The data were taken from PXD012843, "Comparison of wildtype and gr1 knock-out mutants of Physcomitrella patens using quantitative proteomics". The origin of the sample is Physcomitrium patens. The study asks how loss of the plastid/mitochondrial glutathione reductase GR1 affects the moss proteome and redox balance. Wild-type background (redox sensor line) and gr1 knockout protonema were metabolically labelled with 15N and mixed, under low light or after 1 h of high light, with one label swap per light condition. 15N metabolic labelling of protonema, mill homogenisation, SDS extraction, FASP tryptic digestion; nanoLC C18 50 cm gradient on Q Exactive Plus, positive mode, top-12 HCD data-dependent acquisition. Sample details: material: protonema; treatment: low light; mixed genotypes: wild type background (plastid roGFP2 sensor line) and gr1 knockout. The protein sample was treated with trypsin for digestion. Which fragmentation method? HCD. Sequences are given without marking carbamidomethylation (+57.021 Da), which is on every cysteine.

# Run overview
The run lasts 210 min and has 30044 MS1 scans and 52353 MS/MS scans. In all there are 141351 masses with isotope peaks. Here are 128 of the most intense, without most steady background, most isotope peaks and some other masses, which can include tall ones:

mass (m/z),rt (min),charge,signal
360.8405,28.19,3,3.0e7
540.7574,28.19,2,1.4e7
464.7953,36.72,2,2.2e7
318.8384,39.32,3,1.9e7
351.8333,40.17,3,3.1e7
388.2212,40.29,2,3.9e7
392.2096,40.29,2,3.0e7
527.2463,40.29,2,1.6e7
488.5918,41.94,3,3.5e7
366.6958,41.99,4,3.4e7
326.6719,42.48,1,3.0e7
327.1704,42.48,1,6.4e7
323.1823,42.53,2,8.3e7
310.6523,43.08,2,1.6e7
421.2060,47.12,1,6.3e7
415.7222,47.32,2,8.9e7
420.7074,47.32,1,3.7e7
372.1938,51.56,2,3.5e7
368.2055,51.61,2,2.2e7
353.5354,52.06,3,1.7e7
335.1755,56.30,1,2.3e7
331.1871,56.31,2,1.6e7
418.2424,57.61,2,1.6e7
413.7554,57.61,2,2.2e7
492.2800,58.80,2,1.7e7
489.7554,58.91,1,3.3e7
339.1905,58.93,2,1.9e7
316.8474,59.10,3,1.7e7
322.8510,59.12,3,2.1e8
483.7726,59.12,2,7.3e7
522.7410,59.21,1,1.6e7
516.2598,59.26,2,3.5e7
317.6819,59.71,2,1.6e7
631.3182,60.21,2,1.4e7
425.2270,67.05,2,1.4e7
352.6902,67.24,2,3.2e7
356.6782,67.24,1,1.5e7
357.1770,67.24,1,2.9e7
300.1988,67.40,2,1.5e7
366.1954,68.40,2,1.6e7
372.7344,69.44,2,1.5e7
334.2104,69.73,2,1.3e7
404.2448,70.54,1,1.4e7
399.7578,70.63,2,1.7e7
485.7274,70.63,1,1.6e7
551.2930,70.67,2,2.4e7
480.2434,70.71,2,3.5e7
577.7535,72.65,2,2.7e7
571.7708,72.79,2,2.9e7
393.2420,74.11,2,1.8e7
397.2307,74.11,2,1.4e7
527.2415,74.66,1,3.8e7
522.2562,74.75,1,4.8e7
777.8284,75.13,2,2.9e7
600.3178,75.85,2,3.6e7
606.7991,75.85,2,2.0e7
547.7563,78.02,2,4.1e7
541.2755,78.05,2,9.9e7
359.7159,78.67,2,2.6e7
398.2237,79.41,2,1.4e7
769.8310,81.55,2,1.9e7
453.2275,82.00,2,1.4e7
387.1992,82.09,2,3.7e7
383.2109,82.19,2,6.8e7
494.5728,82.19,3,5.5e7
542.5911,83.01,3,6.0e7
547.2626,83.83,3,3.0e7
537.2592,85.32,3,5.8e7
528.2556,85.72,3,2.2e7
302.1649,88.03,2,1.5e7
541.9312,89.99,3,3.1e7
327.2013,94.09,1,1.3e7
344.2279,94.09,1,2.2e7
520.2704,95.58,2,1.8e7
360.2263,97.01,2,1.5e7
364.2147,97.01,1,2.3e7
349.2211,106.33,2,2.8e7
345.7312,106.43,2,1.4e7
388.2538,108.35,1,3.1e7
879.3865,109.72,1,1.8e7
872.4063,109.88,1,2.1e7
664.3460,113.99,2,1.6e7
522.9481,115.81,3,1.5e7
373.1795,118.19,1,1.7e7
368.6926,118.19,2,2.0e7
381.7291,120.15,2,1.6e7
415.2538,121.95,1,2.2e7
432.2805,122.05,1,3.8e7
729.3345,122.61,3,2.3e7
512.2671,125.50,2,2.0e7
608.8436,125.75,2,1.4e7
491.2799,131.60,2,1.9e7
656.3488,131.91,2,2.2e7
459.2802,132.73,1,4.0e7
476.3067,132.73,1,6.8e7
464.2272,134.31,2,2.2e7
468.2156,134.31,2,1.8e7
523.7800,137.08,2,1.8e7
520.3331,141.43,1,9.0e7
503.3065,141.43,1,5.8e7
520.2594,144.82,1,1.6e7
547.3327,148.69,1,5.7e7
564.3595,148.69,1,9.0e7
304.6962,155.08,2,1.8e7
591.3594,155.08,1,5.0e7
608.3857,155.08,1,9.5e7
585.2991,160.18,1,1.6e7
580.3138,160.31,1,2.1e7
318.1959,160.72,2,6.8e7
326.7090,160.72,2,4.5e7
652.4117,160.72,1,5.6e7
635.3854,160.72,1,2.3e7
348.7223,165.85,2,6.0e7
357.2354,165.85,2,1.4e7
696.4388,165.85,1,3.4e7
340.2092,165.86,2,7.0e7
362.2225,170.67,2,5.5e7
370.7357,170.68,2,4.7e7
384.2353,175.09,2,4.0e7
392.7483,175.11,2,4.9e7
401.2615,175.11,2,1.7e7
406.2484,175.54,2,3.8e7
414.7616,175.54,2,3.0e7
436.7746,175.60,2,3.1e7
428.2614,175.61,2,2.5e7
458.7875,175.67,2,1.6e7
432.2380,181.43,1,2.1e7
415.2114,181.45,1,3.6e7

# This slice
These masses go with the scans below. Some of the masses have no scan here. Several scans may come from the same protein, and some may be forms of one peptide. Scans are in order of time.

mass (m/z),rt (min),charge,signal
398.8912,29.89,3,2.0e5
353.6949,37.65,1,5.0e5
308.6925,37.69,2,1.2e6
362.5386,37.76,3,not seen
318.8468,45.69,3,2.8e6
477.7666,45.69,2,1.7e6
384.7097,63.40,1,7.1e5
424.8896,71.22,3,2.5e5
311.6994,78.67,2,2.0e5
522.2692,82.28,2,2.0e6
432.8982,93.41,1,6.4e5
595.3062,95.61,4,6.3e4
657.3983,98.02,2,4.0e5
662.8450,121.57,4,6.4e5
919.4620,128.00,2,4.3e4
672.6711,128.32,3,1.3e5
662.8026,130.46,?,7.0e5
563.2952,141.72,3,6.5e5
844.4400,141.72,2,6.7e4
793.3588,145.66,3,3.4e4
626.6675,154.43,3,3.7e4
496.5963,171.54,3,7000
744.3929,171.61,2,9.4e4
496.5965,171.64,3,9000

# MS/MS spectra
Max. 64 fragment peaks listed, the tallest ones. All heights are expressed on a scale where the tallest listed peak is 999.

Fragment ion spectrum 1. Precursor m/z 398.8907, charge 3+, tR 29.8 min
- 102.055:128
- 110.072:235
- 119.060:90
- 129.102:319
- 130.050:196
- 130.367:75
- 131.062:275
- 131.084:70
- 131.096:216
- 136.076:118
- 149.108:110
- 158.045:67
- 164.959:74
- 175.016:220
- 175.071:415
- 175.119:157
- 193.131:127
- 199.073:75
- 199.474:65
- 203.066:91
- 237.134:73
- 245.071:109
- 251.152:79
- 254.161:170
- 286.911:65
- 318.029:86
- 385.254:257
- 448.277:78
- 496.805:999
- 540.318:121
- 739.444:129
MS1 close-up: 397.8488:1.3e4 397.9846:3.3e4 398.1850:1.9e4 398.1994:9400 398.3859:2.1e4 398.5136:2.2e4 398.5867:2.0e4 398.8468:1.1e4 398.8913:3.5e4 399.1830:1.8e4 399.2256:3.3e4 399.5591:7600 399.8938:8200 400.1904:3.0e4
Ranked matches:
1. DSPRPEKPLR (near certain)
Protein: Phytoene dehydrogenase (LOC112274368, A0A2K1IRR3)
Labelled peaks: imm(E) = 102.06; a2 = 175.07; y1 = 175.12; y3 2+ = 193.13; b2 = 203.07; int. PR = 254.16; y3 = 385.25; y7 2+ = 448.28; y8 2+ = 496.81; y9 2+ = 540.32; y6 = 739.44

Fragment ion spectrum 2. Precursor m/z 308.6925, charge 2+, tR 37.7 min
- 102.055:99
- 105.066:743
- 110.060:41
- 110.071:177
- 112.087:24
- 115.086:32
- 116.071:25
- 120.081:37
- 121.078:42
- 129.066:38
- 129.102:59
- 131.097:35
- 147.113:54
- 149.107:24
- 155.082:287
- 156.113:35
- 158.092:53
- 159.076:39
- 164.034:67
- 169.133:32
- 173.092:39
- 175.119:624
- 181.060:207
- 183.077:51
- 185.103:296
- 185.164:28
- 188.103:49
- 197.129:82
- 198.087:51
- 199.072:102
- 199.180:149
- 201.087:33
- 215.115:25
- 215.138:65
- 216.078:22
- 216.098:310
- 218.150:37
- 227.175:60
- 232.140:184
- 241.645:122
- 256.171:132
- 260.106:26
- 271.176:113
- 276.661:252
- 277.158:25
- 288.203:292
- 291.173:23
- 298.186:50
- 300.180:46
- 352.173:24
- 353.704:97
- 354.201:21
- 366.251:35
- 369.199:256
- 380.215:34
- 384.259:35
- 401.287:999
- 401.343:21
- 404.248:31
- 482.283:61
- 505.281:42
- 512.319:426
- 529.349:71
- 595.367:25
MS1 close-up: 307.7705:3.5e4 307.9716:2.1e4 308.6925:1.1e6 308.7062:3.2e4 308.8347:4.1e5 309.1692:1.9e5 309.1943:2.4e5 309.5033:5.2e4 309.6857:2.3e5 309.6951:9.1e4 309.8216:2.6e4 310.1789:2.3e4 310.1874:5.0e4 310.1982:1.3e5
Ranked matches: unidentified

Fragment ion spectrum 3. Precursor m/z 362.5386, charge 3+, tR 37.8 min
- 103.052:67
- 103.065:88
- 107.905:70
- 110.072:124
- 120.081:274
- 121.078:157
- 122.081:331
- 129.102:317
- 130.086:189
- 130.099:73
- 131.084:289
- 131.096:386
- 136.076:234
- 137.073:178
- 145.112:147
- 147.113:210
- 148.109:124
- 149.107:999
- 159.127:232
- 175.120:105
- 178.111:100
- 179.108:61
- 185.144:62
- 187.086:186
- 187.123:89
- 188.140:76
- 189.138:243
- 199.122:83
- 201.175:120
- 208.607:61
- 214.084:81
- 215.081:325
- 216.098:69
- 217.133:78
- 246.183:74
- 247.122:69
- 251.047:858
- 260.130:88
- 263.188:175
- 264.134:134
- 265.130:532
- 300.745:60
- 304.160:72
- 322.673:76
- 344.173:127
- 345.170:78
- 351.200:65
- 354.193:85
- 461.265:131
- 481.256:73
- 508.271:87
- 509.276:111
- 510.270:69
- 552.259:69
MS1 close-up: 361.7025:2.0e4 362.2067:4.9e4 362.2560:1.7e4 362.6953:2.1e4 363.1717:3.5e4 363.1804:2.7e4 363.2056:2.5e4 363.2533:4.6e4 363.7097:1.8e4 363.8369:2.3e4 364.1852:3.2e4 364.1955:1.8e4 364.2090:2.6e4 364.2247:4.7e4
Ranked matches: unassigned

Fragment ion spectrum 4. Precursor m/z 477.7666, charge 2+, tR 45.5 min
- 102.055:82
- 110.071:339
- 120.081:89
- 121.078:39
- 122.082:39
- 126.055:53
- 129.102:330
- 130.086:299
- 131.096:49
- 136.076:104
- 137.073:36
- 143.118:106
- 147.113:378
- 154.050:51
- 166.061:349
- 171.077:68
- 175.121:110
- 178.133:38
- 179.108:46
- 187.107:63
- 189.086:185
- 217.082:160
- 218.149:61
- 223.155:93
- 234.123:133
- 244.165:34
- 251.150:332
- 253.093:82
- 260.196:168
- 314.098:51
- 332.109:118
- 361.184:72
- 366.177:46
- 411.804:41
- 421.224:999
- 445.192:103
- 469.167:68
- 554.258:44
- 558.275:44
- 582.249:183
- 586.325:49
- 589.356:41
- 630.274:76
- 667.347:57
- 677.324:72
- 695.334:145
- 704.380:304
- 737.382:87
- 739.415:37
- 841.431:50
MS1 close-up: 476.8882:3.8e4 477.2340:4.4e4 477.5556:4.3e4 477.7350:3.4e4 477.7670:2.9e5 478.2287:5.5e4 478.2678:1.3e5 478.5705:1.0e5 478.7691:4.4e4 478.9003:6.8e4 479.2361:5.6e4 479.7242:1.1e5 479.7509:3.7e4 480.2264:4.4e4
Ranked matches:
1. IHDSEILK (near certain)
Protein: S-adenosylmethionine synthase (PHYPA_027064, A0A2K1INA6)
Labelled peaks: imm(E) = 102.06; imm(H) = 110.07; y1-H2O = 129.10; y1-NH3 = 130.09; y1 = 147.11; int. SE-CO = 189.09; int. SE = 217.08; a2 = 223.16; b2 = 251.15; int. HD = 253.09; y2 = 260.20; int. DSE-H2O = 314.10; int. DSE = 332.11; b3 = 366.18; y7 2+ = 421.22; int. DSEI = 445.19; int. HDSE = 469.17; a5 = 554.26; b5 = 582.25; y5 = 589.36; b6-H2O = 677.32; b6 = 695.33; y6 = 704.38; y7 = 841.43

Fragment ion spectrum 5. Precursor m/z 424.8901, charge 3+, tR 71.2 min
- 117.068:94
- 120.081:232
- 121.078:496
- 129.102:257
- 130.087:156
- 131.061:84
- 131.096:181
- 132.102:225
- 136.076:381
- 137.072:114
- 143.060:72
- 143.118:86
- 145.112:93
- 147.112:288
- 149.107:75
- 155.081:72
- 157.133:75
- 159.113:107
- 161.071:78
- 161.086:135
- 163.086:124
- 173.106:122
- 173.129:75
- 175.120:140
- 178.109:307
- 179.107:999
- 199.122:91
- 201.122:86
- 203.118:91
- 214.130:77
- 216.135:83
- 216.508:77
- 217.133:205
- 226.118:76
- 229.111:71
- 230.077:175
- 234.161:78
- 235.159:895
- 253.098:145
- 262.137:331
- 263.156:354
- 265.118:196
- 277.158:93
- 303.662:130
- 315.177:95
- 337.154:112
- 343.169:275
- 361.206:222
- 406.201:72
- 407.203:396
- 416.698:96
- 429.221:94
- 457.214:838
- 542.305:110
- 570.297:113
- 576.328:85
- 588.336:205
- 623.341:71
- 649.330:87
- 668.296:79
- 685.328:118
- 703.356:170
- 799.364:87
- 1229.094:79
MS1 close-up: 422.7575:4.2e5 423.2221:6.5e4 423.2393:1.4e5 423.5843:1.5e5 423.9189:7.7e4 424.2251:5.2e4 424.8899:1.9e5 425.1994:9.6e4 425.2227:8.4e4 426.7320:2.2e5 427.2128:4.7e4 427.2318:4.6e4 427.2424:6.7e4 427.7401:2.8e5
Ranked matches:
1. RGENLDNLVDK (near certain)
Protein: Uncharacterized protein (LOC112278414, A0A2K1IAE2)
Labelled peaks: y1-H2O = 129.10; y1-NH3 = 130.09; y1 = 147.11; b3-H2O 2+ = 163.09; b2 = 214.13; b4 2+ = 229.11; y2 = 262.14; a3 = 315.18; b3 = 343.17; y3 = 361.21; a4 = 429.22; b4 = 457.21; a5 = 542.31; b5 = 570.30; y5 = 588.34; b6-NH3 = 668.30; b6 = 685.33; y6 = 703.36; b7 = 799.36

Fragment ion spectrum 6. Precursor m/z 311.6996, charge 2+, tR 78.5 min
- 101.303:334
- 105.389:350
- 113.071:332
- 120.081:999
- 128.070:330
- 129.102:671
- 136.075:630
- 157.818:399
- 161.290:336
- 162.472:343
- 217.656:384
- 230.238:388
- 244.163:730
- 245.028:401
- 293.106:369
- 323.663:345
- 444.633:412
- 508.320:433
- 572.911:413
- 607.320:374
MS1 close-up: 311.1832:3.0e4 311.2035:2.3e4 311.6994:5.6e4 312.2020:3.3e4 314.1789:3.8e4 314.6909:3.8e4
Ranked matches: no confident match

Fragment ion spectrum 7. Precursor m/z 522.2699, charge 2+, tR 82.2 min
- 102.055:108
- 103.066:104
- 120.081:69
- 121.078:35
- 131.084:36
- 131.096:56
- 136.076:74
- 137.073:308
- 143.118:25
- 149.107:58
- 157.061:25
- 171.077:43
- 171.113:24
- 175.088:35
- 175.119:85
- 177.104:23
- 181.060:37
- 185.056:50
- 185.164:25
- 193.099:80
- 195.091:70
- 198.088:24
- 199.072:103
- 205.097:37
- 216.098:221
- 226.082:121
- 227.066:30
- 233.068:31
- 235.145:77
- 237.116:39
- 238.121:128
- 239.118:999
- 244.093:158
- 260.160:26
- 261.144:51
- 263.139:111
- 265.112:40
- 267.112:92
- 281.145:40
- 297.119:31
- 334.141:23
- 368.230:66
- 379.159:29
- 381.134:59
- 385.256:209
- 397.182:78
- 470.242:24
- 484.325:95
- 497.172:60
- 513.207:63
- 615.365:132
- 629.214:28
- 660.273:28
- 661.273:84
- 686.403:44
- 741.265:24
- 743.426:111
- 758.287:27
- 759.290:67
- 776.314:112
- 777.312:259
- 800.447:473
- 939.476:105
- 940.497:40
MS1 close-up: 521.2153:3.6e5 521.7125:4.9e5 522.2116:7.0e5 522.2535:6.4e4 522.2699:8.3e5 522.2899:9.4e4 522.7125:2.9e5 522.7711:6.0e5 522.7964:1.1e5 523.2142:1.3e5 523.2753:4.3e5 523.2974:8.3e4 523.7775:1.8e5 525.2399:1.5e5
Ranked matches:
1. NEGGAMVPLR (near certain)
Protein: S-adenosylmethionine synthase (PHYPA_027064, A0A2K1INA6)
Labelled peaks: imm(E) = 102.06; y1 = 175.12; a2 = 216.10; b2-H2O = 226.08; b2-NH3 = 227.07; b2 = 244.09; y3-NH3 = 368.23; y3 = 385.26; y4 = 484.33; y5 = 615.37; y6 = 686.40; y7 = 743.43; y8 = 800.45

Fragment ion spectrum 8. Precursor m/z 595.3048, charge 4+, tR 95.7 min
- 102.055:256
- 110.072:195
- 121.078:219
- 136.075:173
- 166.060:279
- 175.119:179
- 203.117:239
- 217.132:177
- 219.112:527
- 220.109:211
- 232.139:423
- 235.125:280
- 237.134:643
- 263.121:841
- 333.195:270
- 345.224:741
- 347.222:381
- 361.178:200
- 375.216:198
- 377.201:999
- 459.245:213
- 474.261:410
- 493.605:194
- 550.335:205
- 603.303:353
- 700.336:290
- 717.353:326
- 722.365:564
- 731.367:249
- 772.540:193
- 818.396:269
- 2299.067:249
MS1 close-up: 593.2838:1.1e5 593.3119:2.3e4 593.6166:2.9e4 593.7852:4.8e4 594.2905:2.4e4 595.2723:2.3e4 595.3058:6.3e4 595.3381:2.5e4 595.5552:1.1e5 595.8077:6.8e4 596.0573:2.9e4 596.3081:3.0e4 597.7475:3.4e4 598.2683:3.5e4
Ranked matches:
1. VHTVLISTQHDETVTNEEIGR (near certain)
Protein: a variant or close relative of S-adenosylmethionine synthase (PHYPA_027064, A0A2K1INA6)
Labelled peaks: imm(E) = 102.06; imm(H) = 110.07; y1 = 175.12; y2 = 232.14; b2 = 237.13; y3 = 345.22; y8 2+ = 459.25; y4 = 474.26; b5 = 550.34; y5 = 603.30; y12 2+ = 700.34; y6 = 717.35; b13-H2O 2+ = 722.37; b13 2+ = 731.37; y7 = 818.40

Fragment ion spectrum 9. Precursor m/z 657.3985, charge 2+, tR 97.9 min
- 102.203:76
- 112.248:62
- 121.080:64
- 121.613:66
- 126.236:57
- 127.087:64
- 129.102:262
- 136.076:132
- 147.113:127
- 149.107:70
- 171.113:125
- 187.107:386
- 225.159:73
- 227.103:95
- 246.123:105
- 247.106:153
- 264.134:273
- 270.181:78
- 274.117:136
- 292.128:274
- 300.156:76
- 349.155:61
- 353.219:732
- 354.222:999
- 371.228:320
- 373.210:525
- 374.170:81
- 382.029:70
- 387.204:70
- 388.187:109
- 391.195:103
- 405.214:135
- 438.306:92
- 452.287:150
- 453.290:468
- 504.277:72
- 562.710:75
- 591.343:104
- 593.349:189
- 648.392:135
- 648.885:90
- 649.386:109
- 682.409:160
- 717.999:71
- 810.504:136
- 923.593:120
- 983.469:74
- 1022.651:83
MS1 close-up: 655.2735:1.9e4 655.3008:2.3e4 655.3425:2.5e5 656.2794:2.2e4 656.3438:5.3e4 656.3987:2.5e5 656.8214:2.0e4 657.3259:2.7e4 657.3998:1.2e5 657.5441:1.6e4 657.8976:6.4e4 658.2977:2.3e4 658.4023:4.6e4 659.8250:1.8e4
Ranked matches:
1. QYVIKPVIPEK (near certain)
Protein: S-adenosylmethionine synthase (PHYPA_027064, A0A2K1INA6)
Labelled peaks: y1-H2O = 129.10; imm(Y) = 136.08; y1 = 147.11; a2 = 264.13; b2-H2O = 274.12; b2 = 292.13; y3 = 373.21; b3-NH3 = 374.17; b3 = 391.20; int. VIKP = 438.31; y8-H2O 2+ = 453.29; b4 = 504.28; p-H2O 2+ = 648.39; p-NH3 2+ = 648.89; p-NH3 2+ isotope = 649.39; y6 = 682.41; y7 = 810.50; y8 = 923.59; y9 = 1022.65

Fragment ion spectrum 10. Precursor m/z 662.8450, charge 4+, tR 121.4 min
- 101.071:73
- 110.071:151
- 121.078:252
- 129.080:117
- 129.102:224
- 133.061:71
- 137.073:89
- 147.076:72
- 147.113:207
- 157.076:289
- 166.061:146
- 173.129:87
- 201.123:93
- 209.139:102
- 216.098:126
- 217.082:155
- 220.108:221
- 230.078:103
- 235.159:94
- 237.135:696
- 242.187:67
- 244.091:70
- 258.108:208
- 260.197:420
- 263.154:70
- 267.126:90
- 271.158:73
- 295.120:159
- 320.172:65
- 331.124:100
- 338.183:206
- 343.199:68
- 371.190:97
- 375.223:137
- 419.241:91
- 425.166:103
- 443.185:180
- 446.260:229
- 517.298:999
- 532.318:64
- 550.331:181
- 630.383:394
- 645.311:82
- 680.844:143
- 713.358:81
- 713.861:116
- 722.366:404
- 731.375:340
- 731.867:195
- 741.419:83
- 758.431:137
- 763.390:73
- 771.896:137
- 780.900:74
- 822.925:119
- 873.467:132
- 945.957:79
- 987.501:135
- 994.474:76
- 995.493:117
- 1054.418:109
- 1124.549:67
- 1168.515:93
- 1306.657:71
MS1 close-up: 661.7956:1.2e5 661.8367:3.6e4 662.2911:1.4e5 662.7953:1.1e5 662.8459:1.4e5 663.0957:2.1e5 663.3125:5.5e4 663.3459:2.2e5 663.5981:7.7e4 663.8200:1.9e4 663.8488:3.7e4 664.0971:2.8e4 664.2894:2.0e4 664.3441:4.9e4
Ranked matches:
1. VHTVLISTQHDETVTNDQIAADLK (near certain)
Protein: S-adenosylmethionine synthase (PHYPA_027064, A0A2K1INA6)
Labelled peaks: imm(Q) = 101.07; imm(H) = 110.07; y1-H2O = 129.10; y1 = 147.11; int. TV-CO = 173.13; int. TV = 201.12; a2 = 209.14; int. TN = 216.10; int. ND = 230.08; b2 = 237.14; y2-H2O = 242.19; int. DQ = 244.09; int. AAD = 258.11; y2 = 260.20; b3-H2O = 320.17; int. TND = 331.12; b3 = 338.18; int. IAAD = 371.19; y3 = 375.22; b4-H2O = 419.24; y4 = 446.26; y5 = 517.30; b5-H2O = 532.32; b5 = 550.33; y6 = 630.38; b12 2+ = 680.84; b13-H2O 2+ = 722.37; b13 2+ = 731.38; y7-NH3 = 741.42; y7 = 758.43; b14-H2O 2+ = 771.90; b14 2+ = 780.90; b15-NH3 2+ = 822.93; y8 = 873.47; b17 2+ = 945.96; y9 = 987.50

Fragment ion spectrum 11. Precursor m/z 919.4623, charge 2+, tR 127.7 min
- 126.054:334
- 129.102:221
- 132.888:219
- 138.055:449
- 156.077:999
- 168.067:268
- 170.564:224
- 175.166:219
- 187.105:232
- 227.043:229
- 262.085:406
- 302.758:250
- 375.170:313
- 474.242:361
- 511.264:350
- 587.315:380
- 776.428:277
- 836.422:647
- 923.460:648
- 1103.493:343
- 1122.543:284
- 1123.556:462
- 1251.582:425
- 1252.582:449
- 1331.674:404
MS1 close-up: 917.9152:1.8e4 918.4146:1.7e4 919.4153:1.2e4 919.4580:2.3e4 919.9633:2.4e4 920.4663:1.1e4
Ranked matches:
1. VLM(+15.99)NLEAQSPDIAQGVH (very likely)
Protein: S-adenosylmethionine synthase (PHYPA_027064, A0A2K1INA6)
Labelled peaks: y1 = 156.08; int. M(+15.99)N = 262.09; int. LM(+15.99)N = 375.17; b4 = 474.24; y5 = 511.26; b5 = 587.32; y8 = 836.42; y9 = 923.46; y11 = 1122.54; y12 = 1251.58; y12 isotope = 1252.58

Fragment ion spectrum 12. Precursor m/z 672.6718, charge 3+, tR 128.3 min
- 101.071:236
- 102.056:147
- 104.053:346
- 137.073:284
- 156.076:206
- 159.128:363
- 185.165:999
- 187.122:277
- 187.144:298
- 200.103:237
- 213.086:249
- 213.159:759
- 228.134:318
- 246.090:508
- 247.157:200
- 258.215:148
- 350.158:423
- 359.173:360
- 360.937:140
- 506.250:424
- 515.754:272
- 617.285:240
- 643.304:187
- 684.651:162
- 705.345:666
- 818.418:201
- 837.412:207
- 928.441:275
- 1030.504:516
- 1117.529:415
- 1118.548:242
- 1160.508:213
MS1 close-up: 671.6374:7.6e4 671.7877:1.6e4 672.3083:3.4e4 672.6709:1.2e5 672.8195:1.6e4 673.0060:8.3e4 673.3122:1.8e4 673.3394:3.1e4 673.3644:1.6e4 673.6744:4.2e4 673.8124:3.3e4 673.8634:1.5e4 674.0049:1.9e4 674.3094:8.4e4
Ranked matches:
1. VLMNLEAQSPDIAQGVHGH (very likely)
Protein: S-adenosylmethionine synthase (PHYPA_027064, A0A2K1INA6)
Labelled peaks: imm(Q) = 101.07; imm(E) = 102.06; imm(M) = 104.05; y1 = 156.08; a2 = 185.17; int. AQ = 200.10; int. PD = 213.09; b2 = 213.16; int. NL = 228.13; int. MN = 246.09; y3 = 350.16; int. LMN = 359.17; y5 = 506.25; y10 2+ = 515.75; y6-NH3 = 617.29; y7 = 705.35; y8 = 818.42; y10 = 1030.50; y11 = 1117.53

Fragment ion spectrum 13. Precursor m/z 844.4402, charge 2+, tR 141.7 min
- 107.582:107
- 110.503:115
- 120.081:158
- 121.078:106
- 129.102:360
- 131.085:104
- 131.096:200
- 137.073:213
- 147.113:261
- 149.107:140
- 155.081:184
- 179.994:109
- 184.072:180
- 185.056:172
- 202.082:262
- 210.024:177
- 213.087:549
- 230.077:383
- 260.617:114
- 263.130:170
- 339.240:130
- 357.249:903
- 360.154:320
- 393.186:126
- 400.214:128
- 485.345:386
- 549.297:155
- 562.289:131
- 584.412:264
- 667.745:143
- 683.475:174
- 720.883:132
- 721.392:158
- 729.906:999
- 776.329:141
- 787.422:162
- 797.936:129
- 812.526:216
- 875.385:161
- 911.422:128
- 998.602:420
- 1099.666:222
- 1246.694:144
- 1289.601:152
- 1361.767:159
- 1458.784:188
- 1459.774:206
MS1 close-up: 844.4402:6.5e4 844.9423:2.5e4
Ranked matches:
1. NDPDFTWEVVKPLK (near certain)
Protein: S-adenosylmethionine synthase (PHYPA_027064, A0A2K1INA6)
Labelled peaks: imm(F) = 120.08; y1-H2O = 129.10; y1 = 147.11; a2 = 202.08; int. DP = 213.09; b2 = 230.08; y3-H2O = 339.24; y3 = 357.25; int. PDF = 360.15; y4 = 485.35; y5 = 584.41; y6 = 683.48; y12-NH3 2+ = 721.39; y12 2+ = 729.91; int. PDFTWE = 776.33; y13 2+ = 787.42; y7 = 812.53; y8 = 998.60; y9 = 1099.67; y12 = 1458.78

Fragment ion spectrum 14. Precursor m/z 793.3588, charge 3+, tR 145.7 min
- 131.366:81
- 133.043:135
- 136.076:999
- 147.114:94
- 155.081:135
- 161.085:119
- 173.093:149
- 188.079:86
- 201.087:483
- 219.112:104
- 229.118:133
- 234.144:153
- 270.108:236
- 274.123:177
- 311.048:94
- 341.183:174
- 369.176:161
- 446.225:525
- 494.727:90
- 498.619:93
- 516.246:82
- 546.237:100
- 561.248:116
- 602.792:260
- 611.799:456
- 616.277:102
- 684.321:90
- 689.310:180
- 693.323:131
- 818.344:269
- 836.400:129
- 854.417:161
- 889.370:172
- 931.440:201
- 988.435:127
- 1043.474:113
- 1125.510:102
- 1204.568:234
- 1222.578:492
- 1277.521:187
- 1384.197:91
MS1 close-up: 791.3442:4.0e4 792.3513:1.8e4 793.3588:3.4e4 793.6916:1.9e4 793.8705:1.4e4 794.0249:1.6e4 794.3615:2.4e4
Ranked matches:
1. LCDQVSDAVLDACLEQDPDSK (near certain)
Protein: S-adenosylmethionine synthase (PHYPA_027064, A0A2K1INA6)
Labelled peaks: imm(C(cam)) = 133.04; y1 = 147.11; y2 = 234.14; b2 = 274.12; y4 = 446.23; y9 2+ = 546.24; y5 = 561.25; b5 = 616.28; y6 = 689.31; b7 = 818.34; b8 = 889.37; y8 = 931.44; b9 = 988.44; y11 = 1277.52

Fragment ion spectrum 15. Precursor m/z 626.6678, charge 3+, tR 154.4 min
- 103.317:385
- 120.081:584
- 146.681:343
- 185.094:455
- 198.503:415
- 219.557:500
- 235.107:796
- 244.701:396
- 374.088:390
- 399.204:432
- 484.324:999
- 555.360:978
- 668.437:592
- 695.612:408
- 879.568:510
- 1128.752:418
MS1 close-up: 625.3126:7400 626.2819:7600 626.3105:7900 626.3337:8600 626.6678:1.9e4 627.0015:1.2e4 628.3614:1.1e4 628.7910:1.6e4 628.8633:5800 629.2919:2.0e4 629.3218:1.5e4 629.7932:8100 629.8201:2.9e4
Ranked matches:
1. GGFKDTYPDDLLAPVLR with an M+1 precursor (toss-up)
Protein: acetyl-CoA C-acyltransferase (LOC112287303, A9SD50), if the peptide is right
Labelled peaks: imm(F) = 120.08; y4 = 484.32; y5 = 555.36; y6 = 668.44

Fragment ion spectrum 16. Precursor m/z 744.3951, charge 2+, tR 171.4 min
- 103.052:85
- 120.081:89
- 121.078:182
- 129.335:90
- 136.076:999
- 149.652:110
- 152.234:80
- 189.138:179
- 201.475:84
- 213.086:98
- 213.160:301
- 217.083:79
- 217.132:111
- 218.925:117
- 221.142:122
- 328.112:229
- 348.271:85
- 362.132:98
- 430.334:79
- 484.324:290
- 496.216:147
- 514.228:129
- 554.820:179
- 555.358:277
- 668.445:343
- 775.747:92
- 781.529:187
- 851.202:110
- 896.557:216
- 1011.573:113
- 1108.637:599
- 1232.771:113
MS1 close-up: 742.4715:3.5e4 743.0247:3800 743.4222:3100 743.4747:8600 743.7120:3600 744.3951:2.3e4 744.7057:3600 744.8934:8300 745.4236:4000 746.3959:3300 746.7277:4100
Ranked matches:
1. DTYPDDLLAPVLR (near certain)
Protein: acetyl-CoA C-acyltransferase (LOC112287303, A9SD50)
Labelled peaks: imm(Y) = 136.08; int. PD = 213.09; int. VL = 213.16; b2 = 217.08; int. PDD = 328.11; b3-H2O = 362.13; y4 = 484.32; y10 2+ = 554.82; y5 = 555.36; y6 = 668.45; y7 = 781.53; y8 = 896.56; y10 = 1108.64

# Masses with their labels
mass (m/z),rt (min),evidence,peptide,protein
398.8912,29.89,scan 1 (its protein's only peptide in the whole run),DSPRPEKPLR,Phytoene dehydrogenase (A0A2K1IRR3) (rests on one peptide)
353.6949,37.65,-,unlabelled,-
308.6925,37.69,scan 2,unlabelled,-
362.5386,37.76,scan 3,unlabelled,-
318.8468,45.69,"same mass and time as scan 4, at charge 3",IHDSEILK,S-adenosylmethionine synthase (A0A2K1INA6)
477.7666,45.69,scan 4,IHDSEILK,S-adenosylmethionine synthase (A0A2K1INA6)
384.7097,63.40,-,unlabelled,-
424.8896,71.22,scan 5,RGENLDNLVDK,Uncharacterized protein (A0A2K1IAE2)
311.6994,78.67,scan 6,unlabelled,-
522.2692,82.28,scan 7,NEGGAMVPLR,S-adenosylmethionine synthase (A0A2K1INA6)
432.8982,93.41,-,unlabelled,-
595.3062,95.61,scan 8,VHTVLISTQHDETVTNEEIGR,a variant or close relative of S-adenosylmethionine synthase (A0A2K1INA6)
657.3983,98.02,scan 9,QYVIKPVIPEK,S-adenosylmethionine synthase (A0A2K1INA6)
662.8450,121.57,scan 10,VHTVLISTQHDETVTNDQIAADLK,S-adenosylmethionine synthase (A0A2K1INA6)
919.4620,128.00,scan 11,VLM(+15.99)NLEAQSPDIAQGVH,S-adenosylmethionine synthase (A0A2K1INA6)
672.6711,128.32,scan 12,VLMNLEAQSPDIAQGVHGH,S-adenosylmethionine synthase (A0A2K1INA6)
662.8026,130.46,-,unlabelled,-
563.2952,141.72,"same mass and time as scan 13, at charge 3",NDPDFTWEVVKPLK,S-adenosylmethionine synthase (A0A2K1INA6)
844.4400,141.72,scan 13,NDPDFTWEVVKPLK,S-adenosylmethionine synthase (A0A2K1INA6)
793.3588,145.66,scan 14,LCDQVSDAVLDACLEQDPDSK,S-adenosylmethionine synthase (A0A2K1INA6)
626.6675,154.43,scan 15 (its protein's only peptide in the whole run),GGFKDTYPDDLLAPVLR with an M+1 precursor (uncertain),"acetyl-CoA C-acyltransferase (A9SD50), if the peptide is right (rests on one peptide)"
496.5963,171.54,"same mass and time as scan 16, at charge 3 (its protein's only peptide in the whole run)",DTYPDDLLAPVLR,acetyl-CoA C-acyltransferase (A9SD50) (rests on one peptide)
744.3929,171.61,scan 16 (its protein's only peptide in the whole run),DTYPDDLLAPVLR,acetyl-CoA C-acyltransferase (A9SD50) (rests on one peptide)
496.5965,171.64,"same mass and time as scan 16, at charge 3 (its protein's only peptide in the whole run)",DTYPDDLLAPVLR,acetyl-CoA C-acyltransferase (A9SD50) (rests on one peptide)

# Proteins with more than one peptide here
- Scans 4, 7, 8, 9, 10, 11, 12, 13 and 14: 9 peptides of S-adenosylmethionine synthase (PHYPA_027064, A0A2K1INA6) or of its close relatives.